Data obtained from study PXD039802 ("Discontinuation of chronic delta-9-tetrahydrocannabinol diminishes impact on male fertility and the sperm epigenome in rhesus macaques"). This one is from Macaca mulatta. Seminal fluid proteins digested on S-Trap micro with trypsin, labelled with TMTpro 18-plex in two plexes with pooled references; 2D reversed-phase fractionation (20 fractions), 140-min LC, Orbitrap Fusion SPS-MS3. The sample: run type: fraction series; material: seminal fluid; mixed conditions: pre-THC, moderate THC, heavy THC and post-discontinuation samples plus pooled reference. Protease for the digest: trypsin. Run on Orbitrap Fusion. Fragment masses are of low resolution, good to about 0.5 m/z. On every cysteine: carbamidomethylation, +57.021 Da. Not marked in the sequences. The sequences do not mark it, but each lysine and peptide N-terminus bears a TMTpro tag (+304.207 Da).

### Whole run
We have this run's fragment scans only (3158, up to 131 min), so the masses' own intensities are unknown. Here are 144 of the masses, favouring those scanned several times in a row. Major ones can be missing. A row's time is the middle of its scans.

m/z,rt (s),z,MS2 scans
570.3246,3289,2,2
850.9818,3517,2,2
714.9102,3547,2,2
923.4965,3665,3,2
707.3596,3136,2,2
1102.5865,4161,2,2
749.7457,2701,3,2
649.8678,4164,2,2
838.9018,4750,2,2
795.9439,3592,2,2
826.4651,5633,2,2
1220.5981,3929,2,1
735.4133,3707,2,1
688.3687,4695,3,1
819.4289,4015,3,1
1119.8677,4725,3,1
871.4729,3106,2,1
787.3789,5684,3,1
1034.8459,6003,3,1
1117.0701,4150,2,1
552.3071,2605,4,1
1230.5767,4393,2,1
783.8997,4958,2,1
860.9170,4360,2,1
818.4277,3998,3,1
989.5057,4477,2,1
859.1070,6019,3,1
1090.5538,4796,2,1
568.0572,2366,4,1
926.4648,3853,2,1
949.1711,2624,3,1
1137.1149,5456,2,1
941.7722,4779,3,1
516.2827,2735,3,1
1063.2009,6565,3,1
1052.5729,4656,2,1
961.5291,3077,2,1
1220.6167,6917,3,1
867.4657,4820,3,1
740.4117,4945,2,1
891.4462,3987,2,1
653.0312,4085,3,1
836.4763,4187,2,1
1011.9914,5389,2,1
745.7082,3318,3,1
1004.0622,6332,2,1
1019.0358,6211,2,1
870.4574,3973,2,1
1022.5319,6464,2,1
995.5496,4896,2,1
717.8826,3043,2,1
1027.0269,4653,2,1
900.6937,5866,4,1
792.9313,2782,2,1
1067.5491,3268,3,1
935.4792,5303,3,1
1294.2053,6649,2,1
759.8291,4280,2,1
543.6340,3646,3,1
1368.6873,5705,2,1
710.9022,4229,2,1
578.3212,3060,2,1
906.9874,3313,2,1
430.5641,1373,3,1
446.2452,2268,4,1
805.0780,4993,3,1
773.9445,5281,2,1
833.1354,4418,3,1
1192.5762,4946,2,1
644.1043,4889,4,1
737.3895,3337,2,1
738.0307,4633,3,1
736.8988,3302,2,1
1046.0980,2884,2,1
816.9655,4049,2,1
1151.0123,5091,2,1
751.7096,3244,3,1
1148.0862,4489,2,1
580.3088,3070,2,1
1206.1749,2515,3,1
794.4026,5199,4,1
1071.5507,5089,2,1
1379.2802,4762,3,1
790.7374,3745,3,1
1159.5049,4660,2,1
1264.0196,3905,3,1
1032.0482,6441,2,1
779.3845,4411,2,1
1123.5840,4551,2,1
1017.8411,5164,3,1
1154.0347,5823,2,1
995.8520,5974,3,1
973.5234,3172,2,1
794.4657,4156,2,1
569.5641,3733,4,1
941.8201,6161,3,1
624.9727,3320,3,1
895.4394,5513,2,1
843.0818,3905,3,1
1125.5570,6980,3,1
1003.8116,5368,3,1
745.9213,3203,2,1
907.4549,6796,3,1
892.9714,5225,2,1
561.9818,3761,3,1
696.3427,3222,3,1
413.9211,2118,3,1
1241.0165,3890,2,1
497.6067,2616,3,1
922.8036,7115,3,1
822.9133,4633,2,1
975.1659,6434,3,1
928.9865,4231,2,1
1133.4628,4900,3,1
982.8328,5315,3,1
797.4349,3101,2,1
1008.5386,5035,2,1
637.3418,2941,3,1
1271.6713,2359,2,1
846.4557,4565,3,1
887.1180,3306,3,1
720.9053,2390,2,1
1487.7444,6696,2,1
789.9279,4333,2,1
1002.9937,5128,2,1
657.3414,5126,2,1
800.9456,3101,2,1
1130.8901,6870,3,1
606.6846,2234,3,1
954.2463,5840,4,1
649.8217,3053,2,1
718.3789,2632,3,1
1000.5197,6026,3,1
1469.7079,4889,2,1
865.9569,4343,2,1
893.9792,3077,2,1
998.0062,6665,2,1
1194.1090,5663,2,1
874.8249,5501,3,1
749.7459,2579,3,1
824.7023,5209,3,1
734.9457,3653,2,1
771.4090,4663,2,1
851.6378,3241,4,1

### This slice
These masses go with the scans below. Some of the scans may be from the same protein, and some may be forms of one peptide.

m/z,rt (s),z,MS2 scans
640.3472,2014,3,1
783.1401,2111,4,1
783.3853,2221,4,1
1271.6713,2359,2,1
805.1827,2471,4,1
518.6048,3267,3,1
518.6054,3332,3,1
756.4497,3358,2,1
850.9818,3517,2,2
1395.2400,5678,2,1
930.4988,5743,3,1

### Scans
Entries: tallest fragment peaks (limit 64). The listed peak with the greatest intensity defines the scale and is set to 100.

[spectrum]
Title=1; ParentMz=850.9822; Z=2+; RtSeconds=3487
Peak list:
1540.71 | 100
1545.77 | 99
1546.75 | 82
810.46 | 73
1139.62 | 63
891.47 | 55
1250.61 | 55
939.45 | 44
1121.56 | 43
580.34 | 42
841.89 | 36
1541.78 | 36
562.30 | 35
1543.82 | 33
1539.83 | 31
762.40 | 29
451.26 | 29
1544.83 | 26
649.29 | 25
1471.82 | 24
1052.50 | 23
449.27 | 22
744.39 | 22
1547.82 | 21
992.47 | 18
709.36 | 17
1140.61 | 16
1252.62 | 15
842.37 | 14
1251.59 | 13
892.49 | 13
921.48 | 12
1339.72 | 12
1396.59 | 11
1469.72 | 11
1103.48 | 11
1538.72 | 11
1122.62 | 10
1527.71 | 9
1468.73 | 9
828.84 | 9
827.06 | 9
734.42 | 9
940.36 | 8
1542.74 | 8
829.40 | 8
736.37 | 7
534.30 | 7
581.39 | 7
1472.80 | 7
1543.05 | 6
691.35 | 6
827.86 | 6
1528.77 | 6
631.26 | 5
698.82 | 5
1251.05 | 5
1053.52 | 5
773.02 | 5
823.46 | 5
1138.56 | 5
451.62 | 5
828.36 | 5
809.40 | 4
Hits:
#1 GSISIQ[+0.9840]TEEK (0.99)
Marked peaks:
451.26  y1
580.34  y2
709.36  y3
810.46  y4
939.45  y5
1052.50  y6
1139.62  y7
1252.62  y8
1339.72  y9
449.27  b2
562.30  b3
649.29  b4
762.40  b5
891.47  b6
992.47  b7
1121.56  b8
1250.61  b9
691.35  y3-H2O
921.48  y5-H2O
631.26  b4-H2O
744.39  b5-H2O
1103.48  b8-H2O
534.30  a3
734.42  a5
841.89  precursor-H2O²⁺
581.39  y2 13C
892.49  b6 13C
940.36  y5 13C
1053.52  y6 13C
1122.62  b8 13C
1140.61  y7 13C

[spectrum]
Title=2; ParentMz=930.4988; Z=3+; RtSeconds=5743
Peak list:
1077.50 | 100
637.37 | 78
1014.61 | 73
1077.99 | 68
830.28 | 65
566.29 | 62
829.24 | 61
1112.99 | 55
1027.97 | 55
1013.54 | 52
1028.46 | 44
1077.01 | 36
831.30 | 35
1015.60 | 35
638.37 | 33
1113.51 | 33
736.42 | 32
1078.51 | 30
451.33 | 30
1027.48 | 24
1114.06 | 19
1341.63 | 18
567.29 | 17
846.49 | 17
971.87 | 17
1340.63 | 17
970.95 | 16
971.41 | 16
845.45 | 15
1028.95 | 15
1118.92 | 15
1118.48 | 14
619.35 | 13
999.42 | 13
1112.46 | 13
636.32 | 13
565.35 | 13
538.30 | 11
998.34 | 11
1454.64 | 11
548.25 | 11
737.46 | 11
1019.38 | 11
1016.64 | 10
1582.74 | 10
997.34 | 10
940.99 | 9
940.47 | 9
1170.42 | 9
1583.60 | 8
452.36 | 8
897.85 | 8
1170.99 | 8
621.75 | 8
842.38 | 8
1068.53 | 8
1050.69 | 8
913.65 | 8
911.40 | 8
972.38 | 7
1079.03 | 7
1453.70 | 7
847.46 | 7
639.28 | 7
Hits:
#1 TQGGSQTNYVLQTEELVAN[+0.9840]K (0.50)
#2 TQ[+0.9840]GGSQTNYVLQTEELVANK (0.30)
Positional isomers that this scan does not fully resolve.
Marked peaks (top candidate):
451.33  y1
566.29  y2
637.37  y3
736.42  y4
913.65  y13²⁺
1028.46  y15²⁺
1340.63  b10
1453.70  b11
842.38  b13²⁺
970.95  b15²⁺
1027.48  b16²⁺
1077.50  b17²⁺
1112.99  b18²⁺
1170.42  b19²⁺
548.25  y2-H2O
619.35  y3-H2O
845.45  b6-H2O
846.49  b6-NH3
452.36  y1 13C
567.29  y2 13C
638.37  y3 13C
737.46  y4 13C

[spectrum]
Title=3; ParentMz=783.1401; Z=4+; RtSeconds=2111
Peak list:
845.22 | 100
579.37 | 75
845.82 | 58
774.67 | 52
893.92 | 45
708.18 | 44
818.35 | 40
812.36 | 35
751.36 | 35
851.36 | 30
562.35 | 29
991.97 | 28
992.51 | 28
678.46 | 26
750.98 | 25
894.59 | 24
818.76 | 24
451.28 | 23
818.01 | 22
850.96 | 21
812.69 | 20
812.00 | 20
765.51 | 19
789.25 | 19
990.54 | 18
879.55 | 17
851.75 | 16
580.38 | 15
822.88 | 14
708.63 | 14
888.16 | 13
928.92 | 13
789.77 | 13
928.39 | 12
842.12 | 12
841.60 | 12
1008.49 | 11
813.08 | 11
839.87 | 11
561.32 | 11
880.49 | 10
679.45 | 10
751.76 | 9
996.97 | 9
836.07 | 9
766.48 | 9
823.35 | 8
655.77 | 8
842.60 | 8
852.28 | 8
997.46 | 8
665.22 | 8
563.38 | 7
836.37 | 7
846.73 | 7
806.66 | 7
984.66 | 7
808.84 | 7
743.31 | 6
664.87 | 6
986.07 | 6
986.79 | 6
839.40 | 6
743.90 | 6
Hits:
#1 GSYQSSSTEERQPNHEENSVQK (0.99)
Marked peaks:
451.28  y1
579.37  y2
678.46  y3
765.51  y4
879.55  y5
1008.49  y6
743.31  y10²⁺
822.88  b12²⁺
928.39  b14²⁺
996.97  b15²⁺
708.18  b16³⁺
751.36  b17³⁺
818.35  b19³⁺
851.36  b20³⁺
893.92  b21³⁺
561.32  y2-H2O
562.35  y2-NH3
990.54  y6-H2O
563.38  y2-NH3 13C
580.38  y2 13C
679.45  y3 13C
766.48  y4 13C
880.49  y5 13C

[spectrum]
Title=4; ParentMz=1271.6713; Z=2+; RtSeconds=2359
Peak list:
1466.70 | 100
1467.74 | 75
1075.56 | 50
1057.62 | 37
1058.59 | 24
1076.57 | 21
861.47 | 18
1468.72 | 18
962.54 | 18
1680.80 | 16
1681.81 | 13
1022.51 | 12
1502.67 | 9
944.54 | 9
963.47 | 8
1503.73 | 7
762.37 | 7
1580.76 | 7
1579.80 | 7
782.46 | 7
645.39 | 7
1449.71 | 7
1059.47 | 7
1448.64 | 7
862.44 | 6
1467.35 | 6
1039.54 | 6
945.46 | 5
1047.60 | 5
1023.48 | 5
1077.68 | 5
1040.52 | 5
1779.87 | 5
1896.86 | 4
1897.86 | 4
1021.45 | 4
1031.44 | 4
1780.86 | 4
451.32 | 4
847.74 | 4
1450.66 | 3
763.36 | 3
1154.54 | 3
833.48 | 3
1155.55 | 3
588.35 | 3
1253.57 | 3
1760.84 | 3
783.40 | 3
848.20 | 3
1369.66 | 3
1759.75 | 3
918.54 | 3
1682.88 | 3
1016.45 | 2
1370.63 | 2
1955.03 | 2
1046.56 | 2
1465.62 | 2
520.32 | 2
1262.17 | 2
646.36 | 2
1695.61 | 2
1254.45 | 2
Hits:
#1 SQNQVTIPSQDQEHGHK at M+1 (0.90)
Marked peaks:
451.32  y1
588.35  y2
645.39  y3
782.46  y4
1039.54  y6
1154.54  y7
1466.70  y10
1579.80  y11
1680.80  y12
1779.87  y13
520.32  b2
762.37  b4
861.47  b5
962.54  b6
1075.56  b7
1502.67  b11
1759.75  b13
1896.86  b14
1021.45  y6-H2O
1022.51  y6-NH3
1448.64  y10-H2O
1449.71  y10-NH3
944.54  b6-H2O
1057.62  b7-H2O
833.48  a5
1047.60  a7
1262.17  precursor-H2O²⁺
646.36  y3 13C
763.36  b4 13C
783.40  y4 13C
862.44  b5 13C
963.47  b6 13C
1023.48  y6-NH3 13C
1040.52  y6 13C
1076.57  b7 13C
1450.66  y10-NH3 13C
1503.73  b11 13C
1580.76  y11 13C
1681.81  y12 13C
1760.84  b13 13C
1780.86  y13 13C
1897.86  b14 13C

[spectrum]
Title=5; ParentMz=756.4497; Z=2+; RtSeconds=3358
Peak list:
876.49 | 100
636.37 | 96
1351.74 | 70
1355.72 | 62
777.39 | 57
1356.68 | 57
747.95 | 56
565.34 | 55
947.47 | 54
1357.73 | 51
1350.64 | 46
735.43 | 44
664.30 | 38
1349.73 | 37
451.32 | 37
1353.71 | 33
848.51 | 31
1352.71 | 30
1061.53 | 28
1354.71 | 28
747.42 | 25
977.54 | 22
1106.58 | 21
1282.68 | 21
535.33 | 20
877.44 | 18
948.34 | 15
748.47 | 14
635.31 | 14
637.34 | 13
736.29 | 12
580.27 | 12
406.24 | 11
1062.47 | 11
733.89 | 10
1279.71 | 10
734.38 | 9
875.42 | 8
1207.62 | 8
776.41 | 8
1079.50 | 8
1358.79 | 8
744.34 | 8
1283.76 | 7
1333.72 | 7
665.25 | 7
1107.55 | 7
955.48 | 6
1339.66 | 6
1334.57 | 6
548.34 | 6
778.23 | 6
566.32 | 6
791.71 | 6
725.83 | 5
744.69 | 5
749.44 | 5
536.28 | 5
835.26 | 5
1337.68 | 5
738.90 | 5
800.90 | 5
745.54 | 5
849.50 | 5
Hits:
#1 TEELVANK (0.99)
Marked peaks:
451.32  y1
565.34  y2
636.37  y3
735.43  y4
848.51  y5
977.54  y6
1106.58  y7
406.24  b1
535.33  b2
664.30  b3
777.39  b4
876.49  b5
947.47  b6
1061.53  b7
548.34  y2-NH3
747.42  precursor-H2O²⁺
536.28  b2 13C
566.32  y2 13C
637.34  y3 13C
665.25  b3 13C
736.29  y4 13C
778.23  b4 13C
849.50  y5 13C
877.44  b5 13C
948.34  b6 13C
1062.47  b7 13C
1107.55  y7 13C

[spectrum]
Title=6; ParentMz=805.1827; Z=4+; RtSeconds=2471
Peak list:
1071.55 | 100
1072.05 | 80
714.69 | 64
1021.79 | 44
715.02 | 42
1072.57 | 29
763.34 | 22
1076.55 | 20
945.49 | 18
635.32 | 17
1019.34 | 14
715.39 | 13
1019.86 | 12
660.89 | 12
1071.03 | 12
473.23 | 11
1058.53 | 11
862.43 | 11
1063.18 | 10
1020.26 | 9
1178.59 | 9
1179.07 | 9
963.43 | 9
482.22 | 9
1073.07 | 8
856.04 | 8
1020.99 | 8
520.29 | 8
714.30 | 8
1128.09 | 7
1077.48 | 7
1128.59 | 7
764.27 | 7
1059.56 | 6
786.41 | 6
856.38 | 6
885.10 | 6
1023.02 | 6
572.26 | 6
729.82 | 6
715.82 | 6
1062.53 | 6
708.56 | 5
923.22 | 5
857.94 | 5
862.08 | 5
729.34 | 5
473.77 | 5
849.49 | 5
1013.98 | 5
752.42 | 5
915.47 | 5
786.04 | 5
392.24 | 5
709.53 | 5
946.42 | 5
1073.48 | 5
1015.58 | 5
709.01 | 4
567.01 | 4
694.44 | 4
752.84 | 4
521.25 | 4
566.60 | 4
Hits:
#1 SQN[+0.9840]QVTIPSQDQEHGHKENK (0.60)
#2 SQ[+0.9840]NQVTIPSQDQEHGHKENK (0.30)
#3 SQNQ[+0.9840]VTIPSQDQEHGHKENK (0.05)
Positional isomers that this scan does not fully resolve.
Marked peaks (top candidate):
694.44  y3
660.89  y6²⁺
729.34  y7²⁺
857.94  y9²⁺
915.47  y10²⁺
1071.55  y13²⁺
714.69  y13³⁺
1128.09  y14²⁺
1178.59  y15²⁺
392.24  b1
520.29  b2
635.32  b3
763.34  b4
862.43  b5
963.43  b6
482.22  b6²⁺
1076.55  b7
945.49  b6-H2O
1058.53  b7-H2O
764.27  b4 13C
1077.48  b7 13C

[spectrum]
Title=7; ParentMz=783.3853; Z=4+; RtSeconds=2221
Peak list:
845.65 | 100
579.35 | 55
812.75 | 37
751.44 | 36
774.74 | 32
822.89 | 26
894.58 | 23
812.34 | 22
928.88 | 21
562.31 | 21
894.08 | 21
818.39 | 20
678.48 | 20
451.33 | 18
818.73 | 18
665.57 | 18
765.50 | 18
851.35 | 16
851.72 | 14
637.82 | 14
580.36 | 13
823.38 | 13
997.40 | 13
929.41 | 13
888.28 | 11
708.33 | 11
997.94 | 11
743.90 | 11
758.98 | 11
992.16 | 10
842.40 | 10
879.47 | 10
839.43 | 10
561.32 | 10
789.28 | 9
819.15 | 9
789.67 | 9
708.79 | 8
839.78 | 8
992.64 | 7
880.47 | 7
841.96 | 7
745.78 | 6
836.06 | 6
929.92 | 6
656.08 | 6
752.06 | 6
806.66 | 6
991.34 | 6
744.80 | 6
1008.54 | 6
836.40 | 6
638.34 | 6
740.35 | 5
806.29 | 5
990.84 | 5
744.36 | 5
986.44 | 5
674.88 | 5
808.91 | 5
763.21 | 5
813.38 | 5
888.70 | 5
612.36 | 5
Compared with scan 3, the neutral mass is about 0.98 Da heavier. Shared peaks include that scan's b15²⁺, b17³⁺, y1, y2, y3, y4, y5 and y6.
Hits:
#1 GSYQSSSTEERQPN[+0.9840]HEENSVQK (0.80)
#2 GSYQSSSTEERQ[+0.9840]PNHEENSVQK (0.10)
Positional isomers that this scan does not fully resolve.
Marked peaks (top candidate):
451.33  y1
579.35  y2
678.48  y3
765.50  y4
879.47  y5
1008.54  y6
743.90  y10²⁺
612.36  b3
740.35  b4
758.98  b11²⁺
822.89  b12²⁺
928.88  b14²⁺
997.40  b15²⁺
751.44  b17³⁺
580.36  y2 13C
880.47  y5 13C

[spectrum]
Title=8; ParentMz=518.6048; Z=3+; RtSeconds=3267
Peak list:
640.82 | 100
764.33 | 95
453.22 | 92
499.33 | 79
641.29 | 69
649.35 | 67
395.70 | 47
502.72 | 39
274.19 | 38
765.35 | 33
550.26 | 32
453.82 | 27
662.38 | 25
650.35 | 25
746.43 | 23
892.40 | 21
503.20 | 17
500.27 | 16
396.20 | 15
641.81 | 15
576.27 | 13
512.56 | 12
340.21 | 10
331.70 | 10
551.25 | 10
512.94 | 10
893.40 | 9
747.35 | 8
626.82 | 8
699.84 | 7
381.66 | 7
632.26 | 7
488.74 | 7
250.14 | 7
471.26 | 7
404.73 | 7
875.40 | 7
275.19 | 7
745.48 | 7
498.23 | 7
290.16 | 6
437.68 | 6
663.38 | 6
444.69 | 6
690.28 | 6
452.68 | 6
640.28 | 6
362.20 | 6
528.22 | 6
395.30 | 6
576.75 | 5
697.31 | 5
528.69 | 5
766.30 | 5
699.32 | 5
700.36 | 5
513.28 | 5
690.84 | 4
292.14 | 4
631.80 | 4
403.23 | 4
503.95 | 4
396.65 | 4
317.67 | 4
Hits:
#1 GHYQN[+0.9840]VFEVR (0.98)
Marked peaks:
274.19  y2
403.23  y3
550.26  y4
649.35  y5
764.33  y6
892.40  y7
528.22  y8²⁺
362.20  b1
499.33  b2
250.14  b2²⁺
662.38  b3
331.70  b3²⁺
395.70  b4²⁺
453.22  b5²⁺
502.72  b6²⁺
576.27  b7²⁺
640.82  b8²⁺
471.26  a2
512.56  precursor-H2O³⁺
500.27  b2 13C
551.25  y4 13C
650.35  y5 13C
663.38  b3 13C
765.35  y6 13C
893.40  y7 13C

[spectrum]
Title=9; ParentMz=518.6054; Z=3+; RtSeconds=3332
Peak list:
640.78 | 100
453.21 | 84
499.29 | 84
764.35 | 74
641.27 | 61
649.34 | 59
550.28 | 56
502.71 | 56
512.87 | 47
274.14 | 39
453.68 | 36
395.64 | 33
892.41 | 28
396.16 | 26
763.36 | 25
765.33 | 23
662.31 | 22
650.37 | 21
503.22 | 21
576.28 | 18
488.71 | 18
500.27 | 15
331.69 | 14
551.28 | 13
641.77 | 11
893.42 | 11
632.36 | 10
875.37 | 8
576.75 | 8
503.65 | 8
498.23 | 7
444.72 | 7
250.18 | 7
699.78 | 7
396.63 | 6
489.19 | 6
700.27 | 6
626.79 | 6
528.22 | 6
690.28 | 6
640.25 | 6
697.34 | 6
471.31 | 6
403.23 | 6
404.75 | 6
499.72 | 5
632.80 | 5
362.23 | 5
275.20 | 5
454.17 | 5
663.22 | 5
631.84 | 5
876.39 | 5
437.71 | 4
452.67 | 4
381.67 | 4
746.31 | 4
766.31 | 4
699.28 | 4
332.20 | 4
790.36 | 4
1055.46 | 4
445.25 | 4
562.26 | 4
Same precursor as scan 8. Recurring here: scan 8's b8²⁺, y2, y3, y4, y5, y6, y7 and y8²⁺.
Hits:
#1 GHYQN[+0.9840]VFEVR (0.95)
Marked peaks:
274.14  y2
403.23  y3
550.28  y4
649.34  y5
764.35  y6
892.41  y7
1055.46  y8
528.22  y8²⁺
362.23  b1
499.29  b2
250.18  b2²⁺
662.31  b3
331.69  b3²⁺
790.36  b4
395.64  b4²⁺
453.21  b5²⁺
502.71  b6²⁺
576.28  b7²⁺
640.78  b8²⁺
690.28  b9²⁺
746.31  y6-H2O
875.37  y7-NH3
471.31  a2
512.87  precursor-H2O³⁺
551.28  y4 13C
650.37  y5 13C
663.22  b3 13C
765.33  y6 13C
876.39  y7-NH3 13C
893.42  y7 13C

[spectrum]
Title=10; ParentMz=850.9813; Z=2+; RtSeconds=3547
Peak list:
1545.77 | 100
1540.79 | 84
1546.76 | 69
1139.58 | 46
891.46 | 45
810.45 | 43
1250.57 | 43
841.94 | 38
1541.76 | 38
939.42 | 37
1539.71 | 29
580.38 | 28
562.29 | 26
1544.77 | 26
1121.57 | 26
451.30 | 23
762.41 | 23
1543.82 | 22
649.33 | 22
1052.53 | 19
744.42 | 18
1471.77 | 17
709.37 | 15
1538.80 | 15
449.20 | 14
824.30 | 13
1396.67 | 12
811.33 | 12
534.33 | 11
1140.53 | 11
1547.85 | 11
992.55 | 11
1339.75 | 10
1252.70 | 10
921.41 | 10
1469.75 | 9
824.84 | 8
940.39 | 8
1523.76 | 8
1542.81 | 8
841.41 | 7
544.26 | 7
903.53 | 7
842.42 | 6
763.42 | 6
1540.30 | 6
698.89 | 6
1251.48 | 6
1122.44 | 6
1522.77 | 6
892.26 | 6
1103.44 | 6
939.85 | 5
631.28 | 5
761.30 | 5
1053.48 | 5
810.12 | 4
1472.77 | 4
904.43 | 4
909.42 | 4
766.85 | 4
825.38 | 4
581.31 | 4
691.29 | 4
Same precursor as scan 1. Recurring here: that scan's y2, y3, y4, y5, y6, y7, y8 and y9.
Hits:
#1 GSISIQ[+0.9840]TEEK (0.99)
Marked peaks:
451.30  y1
580.38  y2
709.37  y3
810.45  y4
939.42  y5
1052.53  y6
1139.58  y7
1252.70  y8
1339.75  y9
449.20  b2
562.29  b3
649.33  b4
762.41  b5
891.46  b6
992.55  b7
1121.57  b8
1250.57  b9
691.29  y3-H2O
921.41  y5-H2O
544.26  b3-H2O
631.28  b4-H2O
744.42  b5-H2O
1103.44  b8-H2O
534.33  a3
841.94  precursor-H2O²⁺
581.31  y2 13C
763.42  b5 13C
811.33  y4 13C
892.26  b6 13C
1053.48  y6 13C
1140.53  y7 13C
1251.48  b9 13C

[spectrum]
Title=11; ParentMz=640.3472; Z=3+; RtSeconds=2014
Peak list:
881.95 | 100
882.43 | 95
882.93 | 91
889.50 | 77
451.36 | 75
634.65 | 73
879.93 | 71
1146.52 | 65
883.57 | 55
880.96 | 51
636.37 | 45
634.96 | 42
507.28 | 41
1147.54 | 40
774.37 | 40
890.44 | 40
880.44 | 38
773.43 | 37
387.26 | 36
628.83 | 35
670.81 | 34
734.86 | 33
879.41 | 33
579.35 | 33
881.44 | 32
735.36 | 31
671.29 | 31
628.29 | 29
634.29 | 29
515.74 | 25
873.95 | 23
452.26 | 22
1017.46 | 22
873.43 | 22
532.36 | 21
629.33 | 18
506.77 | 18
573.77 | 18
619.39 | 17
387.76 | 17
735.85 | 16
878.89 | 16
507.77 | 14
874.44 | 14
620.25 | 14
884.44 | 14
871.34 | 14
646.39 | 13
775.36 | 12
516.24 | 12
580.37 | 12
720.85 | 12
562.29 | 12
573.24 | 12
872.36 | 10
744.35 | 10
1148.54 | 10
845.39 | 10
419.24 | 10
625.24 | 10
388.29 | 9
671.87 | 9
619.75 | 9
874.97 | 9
Hits:
#1 NLNQDQEHGQK (0.99)
Marked peaks:
451.36  y1
579.35  y2
636.37  y3
773.43  y4
387.26  y4²⁺
515.74  y6²⁺
573.24  y7²⁺
419.24  b1
532.36  b2
646.39  b3
774.37  b4
889.50  b5
1017.46  b6
1146.52  b7
670.81  b9²⁺
734.86  b10²⁺
562.29  y2-NH3
619.39  y3-NH3
506.77  y6-H2O²⁺
628.29  y8-H2O²⁺ or b3-H2O
634.65  precursor-H2O³⁺
452.26  y1 13C
580.37  y2 13C
775.36  b4 13C
890.44  b5 13C
1147.54  b7 13C

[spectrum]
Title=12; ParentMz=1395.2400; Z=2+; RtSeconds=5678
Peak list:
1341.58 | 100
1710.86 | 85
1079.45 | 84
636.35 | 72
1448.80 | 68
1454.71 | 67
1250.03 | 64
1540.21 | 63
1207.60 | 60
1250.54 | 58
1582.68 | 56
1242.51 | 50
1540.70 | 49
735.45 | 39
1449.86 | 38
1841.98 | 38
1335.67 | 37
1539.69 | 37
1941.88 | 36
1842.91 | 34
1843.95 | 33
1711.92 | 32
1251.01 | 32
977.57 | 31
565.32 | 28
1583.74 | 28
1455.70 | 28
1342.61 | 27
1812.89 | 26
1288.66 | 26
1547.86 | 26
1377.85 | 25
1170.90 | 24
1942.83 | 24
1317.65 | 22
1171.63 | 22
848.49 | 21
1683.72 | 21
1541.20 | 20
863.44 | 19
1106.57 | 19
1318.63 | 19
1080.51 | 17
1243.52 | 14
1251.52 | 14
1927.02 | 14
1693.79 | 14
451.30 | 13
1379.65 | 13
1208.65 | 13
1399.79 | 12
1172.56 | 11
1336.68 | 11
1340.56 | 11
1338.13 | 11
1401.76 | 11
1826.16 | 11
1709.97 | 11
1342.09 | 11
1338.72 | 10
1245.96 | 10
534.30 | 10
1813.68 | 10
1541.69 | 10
Against scan 5, the neutral mass is about 1277.58 Da heavier. Recurring here: that scan's y1, y2, y3, y4, y5, y6 and y7. Moved by the same mass: that scan's b1 to 1683.72 (b13 here), b2 to 1812.89 (b14 here), b3 to 1941.88 (b15 here).
Hits:
#1 TQGGSQTN[+0.9840]YVLQTEELVANK (0.98)
Marked peaks:
451.30  y1
565.32  y2
636.35  y3
735.45  y4
848.49  y5
977.57  y6
1106.57  y7
1207.60  y8
1335.67  y9
1448.80  y10
1547.86  y11
1710.86  y12
1927.02  y14
534.30  b2
863.44  b6
1079.45  b8
1242.51  b9
1341.58  b10
1454.71  b11
1582.68  b12
1683.72  b13
1812.89  b14
1941.88  b15
1317.65  y9-H2O
1693.79  y12-NH3
1080.51  b8 13C
1208.65  y8 13C
1243.52  b9 13C
1336.68  y9 13C
1449.86  y10 13C
1455.70  b11 13C
1583.74  b12 13C
1711.92  y12 13C
1942.83  b15 13C

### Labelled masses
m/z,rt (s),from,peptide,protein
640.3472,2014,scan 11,NLNQDQEHGQK,SEMG2
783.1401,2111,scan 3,GSYQSSSTEERQPNHEENSVQK,SEMG2
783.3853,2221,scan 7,GSYQSSSTEERQPN[+0.9840]HEENSVQK (site uncertain),SEMG2
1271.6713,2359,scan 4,SQNQVTIPSQDQEHGHK at M+1,SEMG2
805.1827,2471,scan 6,SQN[+0.9840]QVTIPSQDQEHGHKENK (site uncertain),SEMG2
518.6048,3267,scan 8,GHYQN[+0.9840]VFEVR,SEMG2
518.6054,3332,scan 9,GHYQN[+0.9840]VFEVR,SEMG2
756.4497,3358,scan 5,TEELVANK,SEMG2
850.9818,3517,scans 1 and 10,GSISIQ[+0.9840]TEEK,SEMG2
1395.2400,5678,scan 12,TQGGSQTN[+0.9840]YVLQTEELVANK,SEMG2
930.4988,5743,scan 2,TQGGSQTNYVLQTEELVAN[+0.9840]K (only a guess),"SEMG2, if the peptide is right"

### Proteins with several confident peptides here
- Scans 1, 3, 4, 5, 6, 7, 8, 9, 10, 11 and 12: 8 peptides of Semenogelin-2 (SEMG2, Q95196). These scans cover residues 186-205, 222-231, 276-286, 290-311, 316-325 and 330-349 of its 706 residues. Scan 2 may belong here too.